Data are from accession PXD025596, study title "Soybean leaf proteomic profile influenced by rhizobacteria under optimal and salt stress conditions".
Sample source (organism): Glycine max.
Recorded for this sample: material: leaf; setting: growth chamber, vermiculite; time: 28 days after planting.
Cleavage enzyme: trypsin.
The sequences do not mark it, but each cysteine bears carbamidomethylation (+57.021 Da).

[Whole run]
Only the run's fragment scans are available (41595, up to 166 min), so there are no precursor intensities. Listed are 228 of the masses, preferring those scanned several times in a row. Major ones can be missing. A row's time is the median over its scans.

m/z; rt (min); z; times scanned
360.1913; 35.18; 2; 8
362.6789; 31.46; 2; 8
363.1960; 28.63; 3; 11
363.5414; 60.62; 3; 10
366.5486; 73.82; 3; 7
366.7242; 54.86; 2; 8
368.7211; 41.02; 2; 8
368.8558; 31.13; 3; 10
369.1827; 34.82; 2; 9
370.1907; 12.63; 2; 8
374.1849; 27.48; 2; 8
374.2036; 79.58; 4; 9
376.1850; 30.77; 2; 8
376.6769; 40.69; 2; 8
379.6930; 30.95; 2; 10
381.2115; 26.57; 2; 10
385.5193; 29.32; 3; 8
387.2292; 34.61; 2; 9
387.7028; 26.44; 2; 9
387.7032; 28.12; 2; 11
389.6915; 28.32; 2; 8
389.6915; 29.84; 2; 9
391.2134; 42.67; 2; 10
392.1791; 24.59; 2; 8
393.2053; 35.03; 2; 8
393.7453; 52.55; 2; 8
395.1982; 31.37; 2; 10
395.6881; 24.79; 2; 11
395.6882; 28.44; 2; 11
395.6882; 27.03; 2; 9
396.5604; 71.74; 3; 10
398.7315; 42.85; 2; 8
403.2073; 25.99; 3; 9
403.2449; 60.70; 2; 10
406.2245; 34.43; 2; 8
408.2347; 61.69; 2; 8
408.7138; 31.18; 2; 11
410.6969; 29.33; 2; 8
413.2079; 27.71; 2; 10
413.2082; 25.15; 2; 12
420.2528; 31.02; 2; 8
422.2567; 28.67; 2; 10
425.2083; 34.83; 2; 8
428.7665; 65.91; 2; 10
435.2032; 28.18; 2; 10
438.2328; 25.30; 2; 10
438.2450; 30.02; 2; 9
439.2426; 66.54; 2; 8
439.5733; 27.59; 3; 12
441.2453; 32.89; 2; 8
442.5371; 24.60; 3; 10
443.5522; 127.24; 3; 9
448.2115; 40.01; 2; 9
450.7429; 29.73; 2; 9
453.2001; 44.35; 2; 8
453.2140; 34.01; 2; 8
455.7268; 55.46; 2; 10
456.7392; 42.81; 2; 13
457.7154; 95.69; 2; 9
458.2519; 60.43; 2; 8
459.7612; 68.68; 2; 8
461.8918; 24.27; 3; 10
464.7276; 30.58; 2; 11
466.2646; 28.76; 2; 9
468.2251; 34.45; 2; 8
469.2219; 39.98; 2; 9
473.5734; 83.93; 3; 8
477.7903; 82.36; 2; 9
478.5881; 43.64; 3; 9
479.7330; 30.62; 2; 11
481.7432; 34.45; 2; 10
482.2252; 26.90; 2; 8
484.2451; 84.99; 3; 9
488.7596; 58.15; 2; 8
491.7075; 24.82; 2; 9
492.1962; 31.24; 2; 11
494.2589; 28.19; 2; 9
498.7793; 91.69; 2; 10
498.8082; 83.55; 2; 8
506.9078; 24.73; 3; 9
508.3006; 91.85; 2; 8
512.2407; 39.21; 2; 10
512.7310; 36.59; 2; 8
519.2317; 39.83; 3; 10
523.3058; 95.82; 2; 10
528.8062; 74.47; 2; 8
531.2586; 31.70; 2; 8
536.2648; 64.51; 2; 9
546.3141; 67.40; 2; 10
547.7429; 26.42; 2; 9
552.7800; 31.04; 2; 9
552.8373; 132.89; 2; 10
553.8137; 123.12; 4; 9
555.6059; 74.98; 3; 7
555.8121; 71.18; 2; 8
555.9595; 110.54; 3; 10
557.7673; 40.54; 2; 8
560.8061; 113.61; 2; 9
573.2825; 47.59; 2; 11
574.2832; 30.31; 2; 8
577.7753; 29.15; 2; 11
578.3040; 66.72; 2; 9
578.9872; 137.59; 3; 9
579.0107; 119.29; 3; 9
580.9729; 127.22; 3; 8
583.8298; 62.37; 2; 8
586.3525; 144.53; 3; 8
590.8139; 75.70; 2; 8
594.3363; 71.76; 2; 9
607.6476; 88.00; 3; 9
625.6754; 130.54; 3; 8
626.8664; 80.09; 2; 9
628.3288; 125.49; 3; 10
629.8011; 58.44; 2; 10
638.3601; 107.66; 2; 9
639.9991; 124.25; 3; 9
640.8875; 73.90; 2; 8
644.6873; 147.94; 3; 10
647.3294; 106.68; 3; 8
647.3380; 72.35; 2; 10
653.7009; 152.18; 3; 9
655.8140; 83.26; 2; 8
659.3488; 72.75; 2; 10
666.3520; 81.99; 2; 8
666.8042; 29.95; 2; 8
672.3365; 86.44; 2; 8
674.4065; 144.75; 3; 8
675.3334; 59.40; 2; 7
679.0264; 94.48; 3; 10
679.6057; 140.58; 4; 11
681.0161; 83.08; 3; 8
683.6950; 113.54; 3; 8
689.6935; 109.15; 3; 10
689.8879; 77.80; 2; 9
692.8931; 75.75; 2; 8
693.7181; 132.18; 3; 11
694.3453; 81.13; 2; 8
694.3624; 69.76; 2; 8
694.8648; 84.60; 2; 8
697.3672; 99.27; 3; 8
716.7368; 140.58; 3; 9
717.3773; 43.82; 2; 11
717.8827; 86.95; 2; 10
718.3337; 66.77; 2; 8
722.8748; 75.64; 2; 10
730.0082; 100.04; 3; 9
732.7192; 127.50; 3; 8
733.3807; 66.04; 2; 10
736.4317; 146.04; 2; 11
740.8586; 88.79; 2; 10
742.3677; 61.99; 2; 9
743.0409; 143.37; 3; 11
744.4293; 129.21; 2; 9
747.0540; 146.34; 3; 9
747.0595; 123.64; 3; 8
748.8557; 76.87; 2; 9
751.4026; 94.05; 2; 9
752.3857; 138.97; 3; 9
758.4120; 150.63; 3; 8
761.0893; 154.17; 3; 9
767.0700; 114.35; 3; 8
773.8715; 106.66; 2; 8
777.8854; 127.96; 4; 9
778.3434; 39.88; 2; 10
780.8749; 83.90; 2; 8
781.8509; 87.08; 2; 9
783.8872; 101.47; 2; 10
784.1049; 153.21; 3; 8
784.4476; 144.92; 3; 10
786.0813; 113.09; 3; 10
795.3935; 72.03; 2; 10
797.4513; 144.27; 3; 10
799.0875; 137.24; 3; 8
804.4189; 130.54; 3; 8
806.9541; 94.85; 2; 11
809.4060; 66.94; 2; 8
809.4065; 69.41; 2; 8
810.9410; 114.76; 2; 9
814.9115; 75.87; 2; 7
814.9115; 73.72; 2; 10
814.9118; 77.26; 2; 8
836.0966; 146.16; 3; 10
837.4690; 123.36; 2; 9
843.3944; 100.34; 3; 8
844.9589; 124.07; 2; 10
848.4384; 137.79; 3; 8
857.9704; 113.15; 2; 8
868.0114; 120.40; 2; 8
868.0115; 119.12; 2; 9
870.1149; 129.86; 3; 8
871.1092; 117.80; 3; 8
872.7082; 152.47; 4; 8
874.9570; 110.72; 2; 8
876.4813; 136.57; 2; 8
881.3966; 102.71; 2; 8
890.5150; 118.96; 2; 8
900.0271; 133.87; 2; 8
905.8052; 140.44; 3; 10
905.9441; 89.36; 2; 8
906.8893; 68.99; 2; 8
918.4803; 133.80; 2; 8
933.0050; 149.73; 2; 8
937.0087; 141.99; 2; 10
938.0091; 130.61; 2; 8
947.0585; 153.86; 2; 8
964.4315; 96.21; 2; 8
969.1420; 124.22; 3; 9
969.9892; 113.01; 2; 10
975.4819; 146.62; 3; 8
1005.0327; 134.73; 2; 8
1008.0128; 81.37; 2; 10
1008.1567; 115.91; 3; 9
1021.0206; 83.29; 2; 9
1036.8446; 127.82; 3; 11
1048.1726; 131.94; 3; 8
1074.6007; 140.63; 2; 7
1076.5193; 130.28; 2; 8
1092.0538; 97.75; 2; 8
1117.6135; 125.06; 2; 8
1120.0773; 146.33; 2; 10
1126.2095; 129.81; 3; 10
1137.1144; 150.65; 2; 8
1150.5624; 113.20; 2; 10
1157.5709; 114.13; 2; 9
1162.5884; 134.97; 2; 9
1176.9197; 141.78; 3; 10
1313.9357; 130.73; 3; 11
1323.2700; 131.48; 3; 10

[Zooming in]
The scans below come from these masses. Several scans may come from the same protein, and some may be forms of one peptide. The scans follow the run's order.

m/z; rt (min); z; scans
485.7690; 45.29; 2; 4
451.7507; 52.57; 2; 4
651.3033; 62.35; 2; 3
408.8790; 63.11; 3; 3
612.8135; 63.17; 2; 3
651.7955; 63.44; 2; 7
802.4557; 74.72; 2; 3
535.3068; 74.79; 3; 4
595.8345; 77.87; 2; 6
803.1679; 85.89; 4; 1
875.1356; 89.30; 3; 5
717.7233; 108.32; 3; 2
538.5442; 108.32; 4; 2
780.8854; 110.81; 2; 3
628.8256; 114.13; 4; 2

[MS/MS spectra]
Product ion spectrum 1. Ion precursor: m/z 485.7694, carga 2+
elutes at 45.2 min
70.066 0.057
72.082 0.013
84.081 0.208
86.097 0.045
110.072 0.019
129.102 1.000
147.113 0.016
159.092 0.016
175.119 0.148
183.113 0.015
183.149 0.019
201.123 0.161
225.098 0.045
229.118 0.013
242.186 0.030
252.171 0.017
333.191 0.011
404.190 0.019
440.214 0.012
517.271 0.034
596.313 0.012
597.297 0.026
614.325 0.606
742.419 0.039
Suggested sequence: DLKPLNDR
Assignment confidence: very strong
Runners-up: none close
From: 20 kDa chaperonin, chloroplastic (LOC100803033, C6TJG0)
Ions assigned:
y1+ 175.119
y3+ 404.190
y4+ 517.271
y5+ 614.325
y6+ 742.419
b2+ 229.118
y5-H2O+ 596.313
y5-NH3+ 597.297
a2+ 201.123
int(LK) 242.186
int(PLND) 440.214
P immonium 70.066
K-NH3 immonium 84.081
L/I immonium 86.097

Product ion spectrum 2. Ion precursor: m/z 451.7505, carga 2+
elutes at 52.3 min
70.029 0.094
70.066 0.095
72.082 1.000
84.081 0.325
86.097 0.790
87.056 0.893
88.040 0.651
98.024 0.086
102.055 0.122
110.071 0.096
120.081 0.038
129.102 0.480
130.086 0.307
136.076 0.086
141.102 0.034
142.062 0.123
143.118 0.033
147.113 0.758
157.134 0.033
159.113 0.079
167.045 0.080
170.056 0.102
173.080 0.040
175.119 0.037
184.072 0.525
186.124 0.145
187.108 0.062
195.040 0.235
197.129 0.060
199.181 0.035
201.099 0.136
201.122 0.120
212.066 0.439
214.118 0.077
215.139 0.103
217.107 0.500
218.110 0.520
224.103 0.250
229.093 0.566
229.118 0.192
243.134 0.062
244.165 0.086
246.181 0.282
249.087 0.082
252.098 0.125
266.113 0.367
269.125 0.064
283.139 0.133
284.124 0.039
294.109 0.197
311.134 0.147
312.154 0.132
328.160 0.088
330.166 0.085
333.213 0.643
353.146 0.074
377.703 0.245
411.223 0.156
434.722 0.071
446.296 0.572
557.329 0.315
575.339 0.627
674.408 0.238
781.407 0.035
Suggested sequence: NNVEISVK
Assignment confidence: very strong
Runners-up: none close
From: 20 kDa chaperonin, chloroplastic (LOC100803033, C6TJG0)
Ions assigned:
y1+ 147.113
y2+ 246.181
y3+ 333.213
y4+ 446.296
y5+ 575.339
y6+ 674.408
b2+ 229.093
b3+ 328.160
y1-H2O+ 129.102
y1-NH3+ 130.086
y4-NH3++ 215.139
y5-H2O+ 557.329
b2-NH3+ 212.066
b3-NH3+ 311.134
a1+ 87.056
a2+ 201.099
int(SV-CO) 159.113
int(NV-CO) 186.124
int(SV) 187.108
int(IS) 201.122
int(NV) 214.118
int(VE) 229.118
int(EI) 243.134
int(EIS-H2O) 312.154
int(EIS) 330.166
V immonium 72.082
K-NH3 immonium 84.081
L/I immonium 86.097
E immonium 102.055

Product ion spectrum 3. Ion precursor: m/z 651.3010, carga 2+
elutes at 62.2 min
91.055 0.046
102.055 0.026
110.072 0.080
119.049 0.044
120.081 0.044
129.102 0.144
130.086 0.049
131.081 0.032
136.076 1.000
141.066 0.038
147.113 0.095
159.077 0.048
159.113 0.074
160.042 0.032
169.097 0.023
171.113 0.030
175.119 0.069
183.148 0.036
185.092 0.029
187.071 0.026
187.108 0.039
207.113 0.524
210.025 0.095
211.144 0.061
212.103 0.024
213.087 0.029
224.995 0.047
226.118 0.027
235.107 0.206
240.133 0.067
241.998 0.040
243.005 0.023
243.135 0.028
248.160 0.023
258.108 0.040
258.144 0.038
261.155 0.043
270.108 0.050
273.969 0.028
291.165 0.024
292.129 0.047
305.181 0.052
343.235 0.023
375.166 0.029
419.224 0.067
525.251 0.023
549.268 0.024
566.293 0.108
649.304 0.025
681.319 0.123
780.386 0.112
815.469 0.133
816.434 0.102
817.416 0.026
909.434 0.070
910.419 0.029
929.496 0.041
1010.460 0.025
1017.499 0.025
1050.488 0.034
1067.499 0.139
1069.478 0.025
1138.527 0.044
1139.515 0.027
Suggested sequence: YAGTEVDFNGTK
Assignment confidence: very strong
Runners-up: none close
From: a variant or close relative of 20 kDa chaperonin, chloroplastic (LOC100803033, C6TJG0)
Ions assigned:
y1+ 147.113
y2+ 248.160
y3+ 305.181
y4+ 419.224
y5+ 566.293
y6+ 681.319
y7+ 780.386
y8+ 909.434
y10+ 1067.499
y11+ 1138.527
b2+ 235.107
b3+ 292.129
y1-H2O+ 129.102
y1-NH3+ 130.086
y5-NH3+ 549.268
y10-H2O++ 525.251
b4-H2O+ 375.166
a2+ 207.113
int(GT-CO) 131.081
int(GT-H2O) 141.066
int(GT) 159.077
E immonium 102.055
F immonium 120.081
Y immonium 136.076

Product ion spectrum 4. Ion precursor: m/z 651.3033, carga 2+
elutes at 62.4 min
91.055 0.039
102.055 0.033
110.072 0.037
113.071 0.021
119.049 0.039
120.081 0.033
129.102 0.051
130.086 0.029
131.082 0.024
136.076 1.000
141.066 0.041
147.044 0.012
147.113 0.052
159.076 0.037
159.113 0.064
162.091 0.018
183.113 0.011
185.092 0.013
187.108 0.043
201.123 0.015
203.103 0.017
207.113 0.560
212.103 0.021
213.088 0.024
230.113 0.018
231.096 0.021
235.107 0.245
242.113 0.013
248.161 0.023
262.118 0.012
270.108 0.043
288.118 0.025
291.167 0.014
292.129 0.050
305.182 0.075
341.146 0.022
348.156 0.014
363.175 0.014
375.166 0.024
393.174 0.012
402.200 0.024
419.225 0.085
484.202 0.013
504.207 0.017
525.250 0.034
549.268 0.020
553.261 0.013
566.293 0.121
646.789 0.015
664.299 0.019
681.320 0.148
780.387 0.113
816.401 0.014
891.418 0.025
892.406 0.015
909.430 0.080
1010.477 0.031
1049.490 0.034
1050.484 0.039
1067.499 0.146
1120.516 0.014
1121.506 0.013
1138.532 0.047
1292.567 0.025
The same precursor as scan 3 and at about the same time. Recurring here: scan 3's y3+, y4+, y5+, y6+, y7+, y8+, y10+ and y11+.
Suggested sequence: YAGTEVDFNGTK
Assignment confidence: very strong
Runners-up: none close
From: a variant or close relative of 20 kDa chaperonin, chloroplastic (LOC100803033, C6TJG0)
Ions assigned:
y1+ 147.113
y2+ 248.161
y3+ 305.182
y4+ 419.225
y5+ 566.293
y6+ 681.320
y7+ 780.387
y8+ 909.430
y9+ 1010.477
y10+ 1067.499
y11+ 1138.532
b2+ 235.107
b3+ 292.129
b4+ 393.174
y1-H2O+ 129.102
y1-NH3+ 130.086
y4-NH3+ 402.200
y5-NH3+ 549.268
y6-NH3+ 664.299
y8-H2O+ 891.418
y8-NH3+ 892.406
y10-H2O+ 1049.490
y10-H2O++ 525.250
y11-H2O+ 1120.516
y11-NH3+ 1121.506
b4-H2O+ 375.166
b5-H2O+ 504.207
a2+ 207.113
int(GT-CO) 131.082
int(GT-H2O) 141.066
int(GT) 159.076
int(TE-CO) 203.103
int(AGT-H2O) 212.103
int(TE-H2O) 213.088
int(AGT) 230.113
int(TE) 231.096
int(FN) 262.118
int(GTE-H2O) 270.108
int(GTE) 288.118
E immonium 102.055
F immonium 120.081
Y immonium 136.076
y10-H2O+ M+1 1050.484

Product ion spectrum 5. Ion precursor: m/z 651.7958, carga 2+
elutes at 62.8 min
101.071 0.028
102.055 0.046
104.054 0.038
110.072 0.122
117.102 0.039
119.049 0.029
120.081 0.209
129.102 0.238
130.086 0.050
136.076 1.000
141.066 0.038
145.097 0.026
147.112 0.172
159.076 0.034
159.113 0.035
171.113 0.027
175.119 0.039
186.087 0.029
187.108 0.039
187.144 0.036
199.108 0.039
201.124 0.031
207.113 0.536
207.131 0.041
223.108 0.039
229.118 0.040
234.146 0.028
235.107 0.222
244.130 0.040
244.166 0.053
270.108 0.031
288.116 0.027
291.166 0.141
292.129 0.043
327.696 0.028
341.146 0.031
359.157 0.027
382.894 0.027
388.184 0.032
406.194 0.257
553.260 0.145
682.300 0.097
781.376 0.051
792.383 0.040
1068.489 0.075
Suggested sequence: YAGTEVDFDGTK
Assignment confidence: strong
Runners-up: none close
From: 20 kDa chaperonin, chloroplastic (LOC100803033, C6TJG0)
Ions assigned:
y1+ 147.112
y6+ 682.300
y7+ 781.376
y10+ 1068.489
b2+ 235.107
b3+ 292.129
y1-H2O+ 129.102
y1-NH3+ 130.086
a2+ 207.113
int(GT-H2O) 141.066
int(GT) 159.076
int(EV-CO) 201.124
int(EV) 229.118
int(GTE-H2O) 270.108
int(GTE) 288.116
int(AGTE) 359.157
E immonium 102.055
F immonium 120.081
Y immonium 136.076

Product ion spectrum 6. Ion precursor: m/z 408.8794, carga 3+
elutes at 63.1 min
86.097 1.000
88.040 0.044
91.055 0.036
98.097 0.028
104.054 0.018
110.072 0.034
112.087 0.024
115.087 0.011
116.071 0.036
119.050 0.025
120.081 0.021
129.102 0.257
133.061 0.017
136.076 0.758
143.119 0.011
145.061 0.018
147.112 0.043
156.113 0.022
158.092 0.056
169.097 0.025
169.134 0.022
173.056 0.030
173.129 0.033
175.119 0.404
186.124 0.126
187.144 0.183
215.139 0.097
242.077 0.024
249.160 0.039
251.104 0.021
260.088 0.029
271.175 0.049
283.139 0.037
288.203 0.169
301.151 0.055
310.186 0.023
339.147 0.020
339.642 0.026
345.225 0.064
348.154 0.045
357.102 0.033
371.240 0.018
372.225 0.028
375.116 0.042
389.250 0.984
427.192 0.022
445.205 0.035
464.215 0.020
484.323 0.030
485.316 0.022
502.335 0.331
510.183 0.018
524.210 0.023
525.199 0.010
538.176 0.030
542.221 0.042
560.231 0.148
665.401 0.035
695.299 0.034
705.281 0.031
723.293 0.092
Suggested sequence: GKDGSDYITLR
Assignment confidence: very strong
Runners-up: none close
From: 20 kDa chaperonin, chloroplastic (LOC100803033, C6TJG0)
Ions assigned:
y1+ 175.119
y2+ 288.203
y3+ 389.250
y4+ 502.335
y5+ 665.401
b2+ 186.124
b3+ 301.151
b5+ 445.205
b6+ 560.231
b7+ 723.293
y1-NH3+ 158.092
y2-NH3+ 271.175
y3-H2O+ 371.240
y3-NH3+ 372.225
y4-H2O+ 484.323
b2-NH3+ 169.097
b3-H2O+ 283.139
b5-H2O+ 427.192
b6-H2O+ 542.221
b7-H2O+ 705.281
a7+ 695.299
int(GS) 145.061
int(DG) 173.056
int(IT-CO) 187.144
int(IT) 215.139
int(DGS-H2O) 242.077
int(DGS) 260.088
int(DGSD) 375.116
L/I immonium 86.097
D immonium 88.040
R-NH3 immonium 112.087
Y immonium 136.076

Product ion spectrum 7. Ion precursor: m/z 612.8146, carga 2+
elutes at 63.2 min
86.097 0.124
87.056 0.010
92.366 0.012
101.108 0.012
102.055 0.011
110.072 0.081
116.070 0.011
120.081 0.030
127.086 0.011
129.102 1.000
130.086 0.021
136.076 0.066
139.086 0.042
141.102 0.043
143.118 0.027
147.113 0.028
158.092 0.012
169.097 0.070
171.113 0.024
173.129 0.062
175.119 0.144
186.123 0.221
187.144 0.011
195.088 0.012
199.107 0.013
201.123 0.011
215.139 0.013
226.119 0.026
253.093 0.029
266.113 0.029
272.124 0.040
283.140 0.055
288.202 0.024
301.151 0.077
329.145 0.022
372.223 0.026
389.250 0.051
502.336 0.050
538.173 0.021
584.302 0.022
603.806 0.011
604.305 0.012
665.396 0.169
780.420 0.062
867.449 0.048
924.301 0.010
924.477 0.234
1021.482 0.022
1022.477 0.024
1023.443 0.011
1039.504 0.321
The same neutral mass as scan 6, in a different charge state and at about the same time. Recurring here: scan 6's b2+, b3+, y1+, y2+, y3+, y4+ and y5+.
Suggested sequence: GKDGSDYITLR
Assignment confidence: very strong
Runners-up: none close
From: 20 kDa chaperonin, chloroplastic (LOC100803033, C6TJG0)
Ions assigned:
y1+ 175.119
y2+ 288.202
y3+ 389.250
y4+ 502.336
y5+ 665.396
y6+ 780.420
y7+ 867.449
y8+ 924.477
y9+ 1039.504
y10++ 584.302
b2+ 186.123
b3+ 301.151
y1-NH3+ 158.092
y3-NH3+ 372.223
y9-NH3+ 1022.477
b2-NH3+ 169.097
b3-H2O+ 283.140
precursor-H2O++ 603.806
precursor-NH3++ 604.305
int(IT-CO) 187.144
int(IT) 215.139
L/I immonium 86.097
K immonium 101.108
Y immonium 136.076

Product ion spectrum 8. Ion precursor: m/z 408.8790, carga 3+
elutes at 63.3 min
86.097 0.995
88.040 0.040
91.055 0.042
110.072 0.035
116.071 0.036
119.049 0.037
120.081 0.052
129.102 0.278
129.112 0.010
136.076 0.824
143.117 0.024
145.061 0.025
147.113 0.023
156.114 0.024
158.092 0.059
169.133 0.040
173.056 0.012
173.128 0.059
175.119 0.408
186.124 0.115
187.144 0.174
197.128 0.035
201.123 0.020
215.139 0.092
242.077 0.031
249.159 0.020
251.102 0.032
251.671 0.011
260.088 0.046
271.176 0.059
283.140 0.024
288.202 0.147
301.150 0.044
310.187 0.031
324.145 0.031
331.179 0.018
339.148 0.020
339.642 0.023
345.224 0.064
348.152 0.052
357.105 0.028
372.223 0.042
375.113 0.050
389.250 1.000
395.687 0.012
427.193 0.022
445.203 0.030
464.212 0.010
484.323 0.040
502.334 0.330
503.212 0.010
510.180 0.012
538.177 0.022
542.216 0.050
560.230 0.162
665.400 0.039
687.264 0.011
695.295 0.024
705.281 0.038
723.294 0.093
The same neutral mass as scan 7, in a different charge state and at about the same time. Shared peaks include scan 7's b2+, b3+, y1+, y2+, y3+, y4+ and y5+.
Suggested sequence: GKDGSDYITLR
Assignment confidence: very strong
Runners-up: none close
From: 20 kDa chaperonin, chloroplastic (LOC100803033, C6TJG0)
Ions assigned:
y1+ 175.119
y2+ 288.202
y3+ 389.250
y4+ 502.334
y4++ 251.671
y5+ 665.400
b2+ 186.124
b3+ 301.150
b5+ 445.203
b6+ 560.230
b7+ 723.294
y1-NH3+ 158.092
y2-NH3+ 271.176
y3-NH3+ 372.223
y4-H2O+ 484.323
b3-H2O+ 283.140
b5-H2O+ 427.193
b6-H2O+ 542.216
b7-H2O+ 705.281
a7+ 695.295
int(GS) 145.061
int(DG) 173.056
int(IT-CO) 187.144
int(IT-H2O) 197.128
int(IT) 215.139
int(DGS-H2O) 242.077
int(DGS) 260.088
int(DGSD) 375.113
L/I immonium 86.097
D immonium 88.040
R immonium 129.112
Y immonium 136.076

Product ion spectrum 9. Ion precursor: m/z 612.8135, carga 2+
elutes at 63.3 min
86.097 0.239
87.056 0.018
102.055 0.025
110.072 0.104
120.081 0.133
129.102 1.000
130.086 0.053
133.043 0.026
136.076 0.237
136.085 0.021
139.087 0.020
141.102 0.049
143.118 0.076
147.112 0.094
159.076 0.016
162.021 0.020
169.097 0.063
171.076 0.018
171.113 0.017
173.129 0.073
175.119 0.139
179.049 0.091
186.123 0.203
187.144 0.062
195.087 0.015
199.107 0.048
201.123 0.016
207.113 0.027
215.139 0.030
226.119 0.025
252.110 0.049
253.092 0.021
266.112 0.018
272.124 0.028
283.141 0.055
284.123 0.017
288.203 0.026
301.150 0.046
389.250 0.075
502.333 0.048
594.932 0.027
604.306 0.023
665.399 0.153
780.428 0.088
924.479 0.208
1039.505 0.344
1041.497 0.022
The same precursor as scan 7 and at about the same time. Shared peaks include that scan's y1+, y2+, y3+, y4+, y5+, y6+, y8+ and y9+.
Suggested sequence: GKDGSDYITLR
Assignment confidence: very strong
Runners-up: none close
From: 20 kDa chaperonin, chloroplastic (LOC100803033, C6TJG0)
Ions assigned:
y1+ 175.119
y2+ 288.203
y3+ 389.250
y4+ 502.333
y5+ 665.399
y6+ 780.428
y8+ 924.479
y9+ 1039.505
b2+ 186.123
b3+ 301.150
b2-NH3+ 169.097
b3-H2O+ 283.141
b3-NH3+ 284.123
precursor-NH3++ 604.306
int(IT-CO) 187.144
int(IT) 215.139
L/I immonium 86.097
Y immonium 136.076

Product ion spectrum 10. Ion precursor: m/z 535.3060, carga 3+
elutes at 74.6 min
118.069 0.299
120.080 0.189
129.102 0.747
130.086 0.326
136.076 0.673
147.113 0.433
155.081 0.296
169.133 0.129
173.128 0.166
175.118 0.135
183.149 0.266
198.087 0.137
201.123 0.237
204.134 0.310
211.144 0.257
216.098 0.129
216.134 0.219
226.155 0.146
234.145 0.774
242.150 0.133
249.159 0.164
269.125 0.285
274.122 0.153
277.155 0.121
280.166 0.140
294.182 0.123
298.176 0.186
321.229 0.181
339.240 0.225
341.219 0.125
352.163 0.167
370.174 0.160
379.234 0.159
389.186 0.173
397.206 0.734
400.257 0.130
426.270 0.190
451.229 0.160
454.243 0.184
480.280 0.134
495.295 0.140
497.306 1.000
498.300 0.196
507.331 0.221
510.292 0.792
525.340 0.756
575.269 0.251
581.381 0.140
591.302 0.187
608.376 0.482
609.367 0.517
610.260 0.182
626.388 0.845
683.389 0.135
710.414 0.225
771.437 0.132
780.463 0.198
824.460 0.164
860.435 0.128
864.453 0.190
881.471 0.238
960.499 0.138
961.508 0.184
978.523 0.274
Suggested sequence: KPLSVTPGNTVLYSK
Assignment confidence: very strong
Runners-up: none close
From: 20 kDa chaperonin, chloroplastic (LOC100803033, C6TJG0)
Ions assigned:
y1+ 147.113
y2+ 234.145
y3+ 397.206
y4+ 510.292
y5+ 609.367
y6+ 710.414
y7+ 824.460
y8+ 881.471
y9+ 978.523
b2+ 226.155
b3+ 339.240
b4+ 426.270
b5+ 525.340
b6+ 626.388
b8+ 780.463
y1-H2O+ 129.102
y1-NH3+ 130.086
y2-H2O+ 216.134
y8-NH3+ 864.453
y9-NH3+ 961.508
b3-H2O+ 321.229
b5-H2O+ 507.331
b6-H2O+ 608.376
int(PG) 155.081
int(LS-CO) 173.128
int(PL-CO) 183.149
int(NT-H2O) 198.087
int(LS) 201.123
int(PL) 211.144
int(NT) 216.098
int(LY-CO) 249.159
int(PGN) 269.125
int(LY) 277.155
int(PLS-H2O) 280.166
int(PLS) 298.176
int(TPGN) 370.174
Y immonium 136.076

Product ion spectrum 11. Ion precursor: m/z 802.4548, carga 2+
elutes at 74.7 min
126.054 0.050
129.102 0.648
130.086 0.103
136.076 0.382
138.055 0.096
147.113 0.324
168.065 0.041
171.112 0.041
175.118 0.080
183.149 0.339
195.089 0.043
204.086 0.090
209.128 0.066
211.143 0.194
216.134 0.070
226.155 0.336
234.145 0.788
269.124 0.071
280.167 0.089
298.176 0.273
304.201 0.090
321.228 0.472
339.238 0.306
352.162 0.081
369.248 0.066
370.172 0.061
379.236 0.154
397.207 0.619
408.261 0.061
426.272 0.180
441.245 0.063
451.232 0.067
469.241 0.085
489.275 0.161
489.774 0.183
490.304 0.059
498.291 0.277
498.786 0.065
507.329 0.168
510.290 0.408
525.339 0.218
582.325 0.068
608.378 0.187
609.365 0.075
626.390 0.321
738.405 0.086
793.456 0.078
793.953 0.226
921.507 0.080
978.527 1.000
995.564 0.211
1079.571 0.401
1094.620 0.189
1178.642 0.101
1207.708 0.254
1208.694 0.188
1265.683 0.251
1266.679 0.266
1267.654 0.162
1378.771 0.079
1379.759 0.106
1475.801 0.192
Same neutral mass as scan 10, at another charge and at about the same time. The peaks in common include that scan's b5+, b6+, y1+, y2+, y3+, y4+, y5+ and y9+.
Suggested sequence: KPLSVTPGNTVLYSK
Assignment confidence: very strong
Runners-up: none close
From: 20 kDa chaperonin, chloroplastic (LOC100803033, C6TJG0)
Ions assigned:
y1+ 147.113
y2+ 234.145
y3+ 397.207
y4+ 510.290
y5+ 609.365
y8++ 441.245
y9+ 978.527
y9++ 489.774
y10+ 1079.571
y11+ 1178.642
y12+ 1265.683
y13+ 1378.771
y14+ 1475.801
y14++ 738.405
b2+ 226.155
b3+ 339.238
b4+ 426.272
b5+ 525.339
b6+ 626.390
b10+ 995.564
b11+ 1094.620
b12+ 1207.708
y1-H2O+ 129.102
y1-NH3+ 130.086
y2-H2O+ 216.134
b2-NH3+ 209.128
b3-H2O+ 321.228
b4-H2O+ 408.261
b5-H2O+ 507.329
b6-H2O+ 608.378
b10-H2O++ 489.275
precursor-H2O++ 793.456
precursor-NH3++ 793.953
int(PL-CO) 183.149
int(PL) 211.143
int(PGN) 269.124
int(PLS-H2O) 280.167
int(PLS) 298.176
int(TPGN) 370.172
int(PGNTV) 469.241
int(PLSVT) 498.291
int(PGNTVL) 582.325
Y immonium 136.076
y12+ M+1 1266.679

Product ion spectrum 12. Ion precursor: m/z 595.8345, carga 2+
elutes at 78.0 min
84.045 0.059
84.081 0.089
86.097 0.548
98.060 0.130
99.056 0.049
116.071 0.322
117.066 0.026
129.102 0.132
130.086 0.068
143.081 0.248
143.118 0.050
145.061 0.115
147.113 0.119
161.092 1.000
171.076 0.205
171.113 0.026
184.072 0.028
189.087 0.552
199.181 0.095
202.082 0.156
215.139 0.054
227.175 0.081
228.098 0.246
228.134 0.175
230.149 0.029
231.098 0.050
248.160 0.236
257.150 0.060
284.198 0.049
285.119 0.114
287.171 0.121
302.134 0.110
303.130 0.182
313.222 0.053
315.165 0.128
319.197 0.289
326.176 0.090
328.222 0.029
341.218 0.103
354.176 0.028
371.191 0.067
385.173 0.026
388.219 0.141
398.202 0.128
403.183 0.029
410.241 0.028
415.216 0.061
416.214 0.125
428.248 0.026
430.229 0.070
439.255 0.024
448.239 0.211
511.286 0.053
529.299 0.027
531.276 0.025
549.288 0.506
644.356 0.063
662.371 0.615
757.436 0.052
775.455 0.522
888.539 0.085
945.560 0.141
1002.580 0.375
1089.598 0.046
Suggested sequence: TSGGLLLTEATK
Assignment confidence: very strong
Runners-up: none close
From: 20 kDa chaperonin, chloroplastic (LOC100803033, C6TJG0)
Ions assigned:
y1+ 147.113
y2+ 248.160
y3+ 319.197
y4+ 448.239
y5+ 549.288
y6+ 662.371
y7+ 775.455
y8+ 888.539
y9+ 945.560
y10+ 1002.580
b2+ 189.087
b4+ 303.130
b5+ 416.214
b6+ 529.299
y1-H2O+ 129.102
y1-NH3+ 130.086
y2-H2O+ 230.149
y4-H2O+ 430.229
y5-H2O+ 531.276
y6-H2O+ 644.356
b2-H2O+ 171.076
b3-H2O+ 228.098
b4-H2O+ 285.119
b5-H2O+ 398.202
b6-H2O+ 511.286
a2+ 161.092
a5+ 388.219
int(SG-CO) 117.066
int(GL-CO) 143.118
int(SG) 145.061
int(GL) 171.113
int(SGG-H2O) 184.072
int(LL-CO) 199.181
int(SGG) 202.082
int(LT) 215.139
int(LL) 227.175
int(GGL) 228.134
int(TE) 231.098
int(GLL) 284.198
int(TEA) 302.134
int(SGGL) 315.165
int(LLT) 328.222
int(GGLL) 341.218
int(TEAT) 403.183
int(LTEA) 415.216
E-H2O immonium 84.045
K-NH3 immonium 84.081
L/I immonium 86.097

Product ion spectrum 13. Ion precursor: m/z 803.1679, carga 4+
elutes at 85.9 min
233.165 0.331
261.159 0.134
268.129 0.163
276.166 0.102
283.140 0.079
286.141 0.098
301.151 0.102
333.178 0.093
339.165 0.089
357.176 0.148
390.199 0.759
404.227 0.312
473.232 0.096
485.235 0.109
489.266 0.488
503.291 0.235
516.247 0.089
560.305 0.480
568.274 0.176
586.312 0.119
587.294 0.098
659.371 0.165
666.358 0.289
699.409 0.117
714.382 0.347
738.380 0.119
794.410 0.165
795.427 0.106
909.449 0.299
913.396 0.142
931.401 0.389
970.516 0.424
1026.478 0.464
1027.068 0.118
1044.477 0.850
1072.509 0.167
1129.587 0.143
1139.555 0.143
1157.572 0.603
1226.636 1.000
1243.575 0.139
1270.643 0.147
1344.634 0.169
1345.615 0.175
Suggested sequence: EAEEKTEGGILLPSTAQTKPQGGEVVAVGEGK
Assignment confidence: strong
Runners-up: none close
From: 20 kDa chaperonin, chloroplastic (LOC100803033, C6TJG0)
Ions assigned:
y3+ 333.178
y4+ 390.199
y5+ 489.266
y6+ 560.305
y7+ 659.371
y12+ 1129.587
y13+ 1226.636
y20++ 970.516
b9+ 931.401
b10+ 1044.477
b11+ 1157.572
b12+ 1270.643
b9-H2O+ 913.396
b10-H2O+ 1026.478
b11-H2O+ 1139.555
int(PST-H2O) 268.129
int(PQG) 283.140
int(PST) 286.141
int(TAQ) 301.151
int(EGGI) 357.176
int(PSTAQ) 485.235
int(PQGGEV) 568.274

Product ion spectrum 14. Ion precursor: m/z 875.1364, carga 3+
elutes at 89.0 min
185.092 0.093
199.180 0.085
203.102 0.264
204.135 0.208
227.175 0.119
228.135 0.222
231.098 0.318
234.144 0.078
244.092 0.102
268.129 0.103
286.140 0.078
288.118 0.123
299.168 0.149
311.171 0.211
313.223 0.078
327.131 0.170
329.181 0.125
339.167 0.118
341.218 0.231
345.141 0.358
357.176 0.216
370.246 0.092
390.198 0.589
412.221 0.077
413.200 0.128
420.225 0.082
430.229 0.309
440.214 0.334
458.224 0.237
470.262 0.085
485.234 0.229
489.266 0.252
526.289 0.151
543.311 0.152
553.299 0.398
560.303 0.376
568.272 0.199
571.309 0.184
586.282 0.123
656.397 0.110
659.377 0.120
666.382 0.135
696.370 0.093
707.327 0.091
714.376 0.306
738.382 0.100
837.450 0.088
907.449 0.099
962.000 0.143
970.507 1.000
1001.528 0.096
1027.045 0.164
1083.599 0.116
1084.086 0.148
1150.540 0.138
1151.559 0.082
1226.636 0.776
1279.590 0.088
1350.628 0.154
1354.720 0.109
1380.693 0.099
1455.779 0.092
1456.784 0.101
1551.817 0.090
Compared with scan 13, the neutral mass is about 586.26 Da lighter. Shared peaks include scan 13's y4+, y5+, y6+, y7+, y13+ and y20++. Shifted by that mass: that scan's b9+ to 345.141 (b4+ here), b10+ to 458.224 (b5+ here), b11+ to 571.309 (b6+ here).
Suggested sequence: TEGGILLPSTAQTKPQGGEVVAVGEGK
Assignment confidence: very strong
Runners-up: none close
From: 20 kDa chaperonin, chloroplastic (LOC100803033, C6TJG0)
Ions assigned:
y2+ 204.135
y4+ 390.198
y5+ 489.266
y6+ 560.303
y7+ 659.377
y11+ 1001.528
y13+ 1226.636
y14+ 1354.720
y15+ 1455.779
y20++ 970.507
y21++ 1027.045
y22++ 1083.599
b2+ 231.098
b3+ 288.118
b4+ 345.141
b5+ 458.224
b6+ 571.309
y20-NH3++ 962.000
b4-H2O+ 327.131
b5-H2O+ 440.214
b6-H2O+ 553.299
b7-H2O+ 666.382
a2+ 203.102
a5+ 430.229
a6+ 543.311
int(PS) 185.092
int(IL-CO) 199.180
int(IL) 227.175
int(GGI) 228.135
int(EGG) 244.092
int(PST-H2O) 268.129
int(PST) 286.140
int(GGIL) 341.218
int(EGGI) 357.176
int(PSTAQ) 485.234
int(PQGGEV) 568.272
int(PSTAQT) 586.282
y15+ M+1 1456.784

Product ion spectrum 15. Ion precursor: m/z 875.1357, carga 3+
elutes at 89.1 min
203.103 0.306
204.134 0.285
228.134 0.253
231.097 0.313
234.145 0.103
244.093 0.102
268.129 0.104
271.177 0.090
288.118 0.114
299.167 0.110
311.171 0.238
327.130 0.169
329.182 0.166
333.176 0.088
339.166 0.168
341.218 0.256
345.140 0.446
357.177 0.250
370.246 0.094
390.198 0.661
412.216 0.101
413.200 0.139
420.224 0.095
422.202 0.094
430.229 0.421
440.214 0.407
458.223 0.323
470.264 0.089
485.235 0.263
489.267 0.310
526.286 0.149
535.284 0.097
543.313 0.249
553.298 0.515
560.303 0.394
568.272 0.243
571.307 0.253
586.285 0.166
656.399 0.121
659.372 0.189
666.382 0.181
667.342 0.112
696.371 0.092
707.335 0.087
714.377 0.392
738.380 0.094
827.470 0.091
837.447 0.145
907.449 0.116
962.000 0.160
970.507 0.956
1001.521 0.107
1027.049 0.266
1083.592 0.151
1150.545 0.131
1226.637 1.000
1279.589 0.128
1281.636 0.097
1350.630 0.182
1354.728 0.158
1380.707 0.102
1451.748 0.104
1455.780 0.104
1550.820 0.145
The same precursor as scan 14 and at about the same time. Recurring here: that scan's y7+, y11+, y13+, y14+, y15+, y20++, y21++ and y22++.
Suggested sequence: TEGGILLPSTAQTKPQGGEVVAVGEGK
Assignment confidence: very strong
Runners-up: none close
From: 20 kDa chaperonin, chloroplastic (LOC100803033, C6TJG0)
Ions assigned:
y2+ 204.134
y3+ 333.176
y4+ 390.198
y5+ 489.267
y6+ 560.303
y7+ 659.372
y11+ 1001.521
y13+ 1226.637
y14+ 1354.728
y15+ 1455.780
y20++ 970.507
y21++ 1027.049
y22++ 1083.592
b2+ 231.097
b3+ 288.118
b4+ 345.140
b5+ 458.223
b6+ 571.307
y20-NH3++ 962.000
b4-H2O+ 327.130
b5-H2O+ 440.214
b6-H2O+ 553.298
b7-H2O+ 666.382
a2+ 203.103
a5+ 430.229
a6+ 543.313
int(EGG) 244.093
int(GGIL) 341.218
int(EGGI) 357.177
int(PSTAQ) 485.235
int(PQGGEV) 568.272
int(PSTAQT) 586.285
Looks chimeric with: VGAGLAENQSLSEAWSK, 2+, precursor 873.94. Ions: b3+ 228.134, y2+ 234.145, y3+ 420.224, y6+ 707.335, y8+ 907.449

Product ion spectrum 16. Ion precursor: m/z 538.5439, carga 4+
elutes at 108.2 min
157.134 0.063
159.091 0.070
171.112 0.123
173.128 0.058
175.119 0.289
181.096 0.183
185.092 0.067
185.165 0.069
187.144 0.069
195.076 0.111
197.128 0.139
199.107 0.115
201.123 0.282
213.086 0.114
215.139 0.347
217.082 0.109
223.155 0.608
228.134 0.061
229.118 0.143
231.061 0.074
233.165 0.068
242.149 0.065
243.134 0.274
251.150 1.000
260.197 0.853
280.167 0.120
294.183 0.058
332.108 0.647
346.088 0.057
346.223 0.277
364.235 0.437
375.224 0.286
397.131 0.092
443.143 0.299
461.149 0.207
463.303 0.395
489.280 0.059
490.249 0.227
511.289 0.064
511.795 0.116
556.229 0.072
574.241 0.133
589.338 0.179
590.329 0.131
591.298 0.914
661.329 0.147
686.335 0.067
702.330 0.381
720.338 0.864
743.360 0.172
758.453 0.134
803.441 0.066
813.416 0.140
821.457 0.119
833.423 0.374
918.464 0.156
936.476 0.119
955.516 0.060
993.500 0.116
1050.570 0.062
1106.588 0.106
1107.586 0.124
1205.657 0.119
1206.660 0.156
Suggested sequence: HLIVKDDDIVGILETDDIK
Assignment confidence: very strong
Runners-up: none close
From: 20 kDa chaperonin, chloroplastic (LOC100803033, C6TJG0)
Ions assigned:
y2+ 260.197
y3+ 375.224
y4+ 490.249
y5+ 591.298
y6+ 720.338
y7+ 833.423
b2+ 251.150
b3+ 364.235
b4+ 463.303
b7+ 821.457
b8+ 936.476
b11+ 1205.657
y6-H2O+ 702.330
b3-H2O+ 346.223
b7-H2O+ 803.441
b8-H2O+ 918.464
a2+ 223.155
int(GI) 171.112
int(DI-CO) 201.123
int(LE-CO) 215.139
int(TD) 217.082
int(DI) 229.118
int(DD) 231.061
int(LE) 243.134
int(TDD) 332.108
int(DDD) 346.088
int(ETDD) 461.149
b11+ M+1 1206.660

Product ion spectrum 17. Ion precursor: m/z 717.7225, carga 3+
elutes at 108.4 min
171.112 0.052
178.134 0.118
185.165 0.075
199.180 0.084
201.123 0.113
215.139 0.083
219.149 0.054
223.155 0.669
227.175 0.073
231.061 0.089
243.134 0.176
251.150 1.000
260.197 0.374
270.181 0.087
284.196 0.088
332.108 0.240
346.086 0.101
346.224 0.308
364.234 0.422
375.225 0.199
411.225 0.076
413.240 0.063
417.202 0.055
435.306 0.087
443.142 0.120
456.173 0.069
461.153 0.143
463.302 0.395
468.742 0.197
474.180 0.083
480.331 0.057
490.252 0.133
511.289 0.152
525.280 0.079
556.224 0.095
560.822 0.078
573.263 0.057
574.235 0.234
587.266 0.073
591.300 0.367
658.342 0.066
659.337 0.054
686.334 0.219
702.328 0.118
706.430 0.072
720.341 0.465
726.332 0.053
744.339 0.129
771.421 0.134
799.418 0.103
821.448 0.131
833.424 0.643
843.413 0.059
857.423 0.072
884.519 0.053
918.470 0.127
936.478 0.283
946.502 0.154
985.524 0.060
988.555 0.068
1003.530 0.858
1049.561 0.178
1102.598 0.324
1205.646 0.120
The same neutral mass as scan 16, at another charge and at about the same time. The peaks in common include scan 16's b8+, b11+, y2+, y3+, y4+, y5+, y6+ and y7+.
Suggested sequence: HLIVKDDDIVGILETDDIK
Assignment confidence: very strong
Runners-up: none close
From: 20 kDa chaperonin, chloroplastic (LOC100803033, C6TJG0)
Ions assigned:
y2+ 260.197
y3+ 375.225
y4+ 490.252
y5+ 591.300
y6+ 720.341
y7+ 833.424
y8+ 946.502
y9+ 1003.530
y10+ 1102.598
b2+ 251.150
b3+ 364.234
b4+ 463.302
b6+ 706.430
b7+ 821.448
b7++ 411.225
b8+ 936.478
b8++ 468.742
b9+ 1049.561
b9++ 525.280
b11+ 1205.646
y6-H2O+ 702.328
y9-H2O+ 985.524
b3-H2O+ 346.224
b8-H2O+ 918.470
a2+ 223.155
a4+ 435.306
int(GI) 171.112
int(LI-CO) 199.180
int(LE-CO) 215.139
int(LI) 227.175
int(DD) 231.061
int(LE) 243.134
int(IVG) 270.181
int(GIL) 284.196
int(TDD) 332.108
int(DDD) 346.086
int(GILE) 413.240
int(ETDD) 461.153
int(KDDD) 474.180

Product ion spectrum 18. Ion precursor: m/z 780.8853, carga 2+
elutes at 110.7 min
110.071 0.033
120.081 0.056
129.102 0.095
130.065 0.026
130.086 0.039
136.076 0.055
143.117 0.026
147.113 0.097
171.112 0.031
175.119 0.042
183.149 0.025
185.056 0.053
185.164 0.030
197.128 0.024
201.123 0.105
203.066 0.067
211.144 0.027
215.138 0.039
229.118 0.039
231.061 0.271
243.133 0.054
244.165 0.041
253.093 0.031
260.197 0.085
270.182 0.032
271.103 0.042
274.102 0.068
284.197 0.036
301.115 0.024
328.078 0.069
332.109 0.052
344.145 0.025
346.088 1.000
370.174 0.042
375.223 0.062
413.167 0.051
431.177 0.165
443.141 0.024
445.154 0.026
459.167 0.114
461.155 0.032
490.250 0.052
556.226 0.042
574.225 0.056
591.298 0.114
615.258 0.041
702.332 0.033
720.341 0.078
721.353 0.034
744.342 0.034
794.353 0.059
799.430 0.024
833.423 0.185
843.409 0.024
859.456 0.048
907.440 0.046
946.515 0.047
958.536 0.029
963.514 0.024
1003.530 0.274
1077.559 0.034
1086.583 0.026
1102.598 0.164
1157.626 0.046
Compared with scan 17, the neutral mass is about 590.39 Da lighter. Shared peaks include scan 17's y3+, y4+, y5+, y6+, y7+, y8+, y9+ and y10+. Shifted by that mass: scan 17's b7+ to 231.061 (b2+ here), b8+ to 346.088 (b3+ here), b9+ to 459.167 (b4+ here), b11+ to 615.258 (b6+ here).
Suggested sequence: DDDIVGILETDDIK
Assignment confidence: strong
Runners-up: none close
From: 20 kDa chaperonin, chloroplastic (LOC100803033, C6TJG0)
Ions assigned:
y1+ 147.113
y2+ 260.197
y3+ 375.223
y4+ 490.250
y5+ 591.298
y6+ 720.341
y7+ 833.423
y8+ 946.515
y9+ 1003.530
y10+ 1102.598
b2+ 231.061
b3+ 346.088
b4+ 459.167
b6+ 615.258
y1-H2O+ 129.102
y1-NH3+ 130.086
y6-H2O+ 702.332
b3-H2O+ 328.078
a2+ 203.066
a4+ 431.177
int(GI-CO) 143.117
int(GI) 171.112
int(DI-CO) 201.123
int(LE-CO) 215.138
int(DI) 229.118
int(LE) 243.133
int(IVG) 270.182
int(GIL) 284.197
int(TDD) 332.109
int(DDI) 344.145

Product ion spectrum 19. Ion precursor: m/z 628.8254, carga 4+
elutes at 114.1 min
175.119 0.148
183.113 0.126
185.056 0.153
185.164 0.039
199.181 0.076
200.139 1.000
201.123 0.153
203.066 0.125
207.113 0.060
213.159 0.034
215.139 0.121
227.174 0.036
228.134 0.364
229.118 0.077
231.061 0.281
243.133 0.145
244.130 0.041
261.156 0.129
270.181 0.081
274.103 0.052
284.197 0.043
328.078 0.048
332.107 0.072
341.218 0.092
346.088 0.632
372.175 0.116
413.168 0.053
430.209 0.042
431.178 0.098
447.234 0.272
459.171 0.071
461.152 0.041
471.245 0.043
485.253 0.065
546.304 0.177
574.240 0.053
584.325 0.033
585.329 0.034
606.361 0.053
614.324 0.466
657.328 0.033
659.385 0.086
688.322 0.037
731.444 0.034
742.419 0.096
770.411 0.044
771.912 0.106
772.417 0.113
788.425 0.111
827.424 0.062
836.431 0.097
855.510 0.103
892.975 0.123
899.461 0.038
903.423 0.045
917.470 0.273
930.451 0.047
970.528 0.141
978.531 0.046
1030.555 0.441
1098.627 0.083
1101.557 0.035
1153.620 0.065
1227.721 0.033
Against scan 18, this peptide measures about 951.52 Da heavier. Recurring here: scan 18's b2+, b3+ and b4+. Shifted by that mass: that scan's y1+ to 1098.627 (y9+ here).
Suggested sequence: DDDIVGILETDDIKDLKPLNDR
Assignment confidence: strong
Runners-up: DDDIVGILETDEVKDLKPLNDR, very weak
From: 20 kDa chaperonin, chloroplastic (LOC100803033, C6TJG0)
Ions assigned for the leading candidate:
y1+ 175.119
y5+ 614.324
y6+ 742.419
y7+ 855.510
y8+ 970.528
y9+ 1098.627
y10++ 606.361
y13++ 771.912
y14++ 836.431
y15++ 892.975
b2+ 231.061
b3+ 346.088
b4+ 459.171
y14-H2O++ 827.424
b3-H2O+ 328.078
a2+ 203.066
a4+ 431.178
int(IVG) 270.181
int(GIL) 284.197
int(TDD) 332.107
int(ETDD) 461.152
y13++ M+1 772.417

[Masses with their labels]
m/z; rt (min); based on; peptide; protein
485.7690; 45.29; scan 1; DLKPLNDR; 20 kDa chaperonin, chloroplastic (C6TJG0)
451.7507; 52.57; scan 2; NNVEISVK; 20 kDa chaperonin, chloroplastic (C6TJG0)
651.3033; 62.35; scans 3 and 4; YAGTEVDFNGTK; a variant or close relative of 20 kDa chaperonin, chloroplastic (C6TJG0)
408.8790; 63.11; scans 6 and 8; GKDGSDYITLR; 20 kDa chaperonin, chloroplastic (C6TJG0)
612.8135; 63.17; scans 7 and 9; GKDGSDYITLR; 20 kDa chaperonin, chloroplastic (C6TJG0)
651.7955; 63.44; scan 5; YAGTEVDFDGTK; 20 kDa chaperonin, chloroplastic (C6TJG0)
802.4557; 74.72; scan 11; KPLSVTPGNTVLYSK; 20 kDa chaperonin, chloroplastic (C6TJG0)
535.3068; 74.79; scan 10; KPLSVTPGNTVLYSK; 20 kDa chaperonin, chloroplastic (C6TJG0)
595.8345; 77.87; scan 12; TSGGLLLTEATK; 20 kDa chaperonin, chloroplastic (C6TJG0)
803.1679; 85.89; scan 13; EAEEKTEGGILLPSTAQTKPQGGEVVAVGEGK; 20 kDa chaperonin, chloroplastic (C6TJG0)
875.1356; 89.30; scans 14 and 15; TEGGILLPSTAQTKPQGGEVVAVGEGK; 20 kDa chaperonin, chloroplastic (C6TJG0)
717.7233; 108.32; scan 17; HLIVKDDDIVGILETDDIK; 20 kDa chaperonin, chloroplastic (C6TJG0)
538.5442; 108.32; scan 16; HLIVKDDDIVGILETDDIK; 20 kDa chaperonin, chloroplastic (C6TJG0)
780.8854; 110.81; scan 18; DDDIVGILETDDIK; 20 kDa chaperonin, chloroplastic (C6TJG0)
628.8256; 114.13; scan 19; DDDIVGILETDDIKDLKPLNDR; 20 kDa chaperonin, chloroplastic (C6TJG0)

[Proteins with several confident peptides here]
- Scans 1, 2, 3, 4, 5, 6, 7, 8, 9, 10, 11, 12, 13, 14, 15, 16, 17, 18 and 19: 12 peptides of 20 kDa chaperonin, chloroplastic (LOC100803033, C6TJG0) or of its close relatives.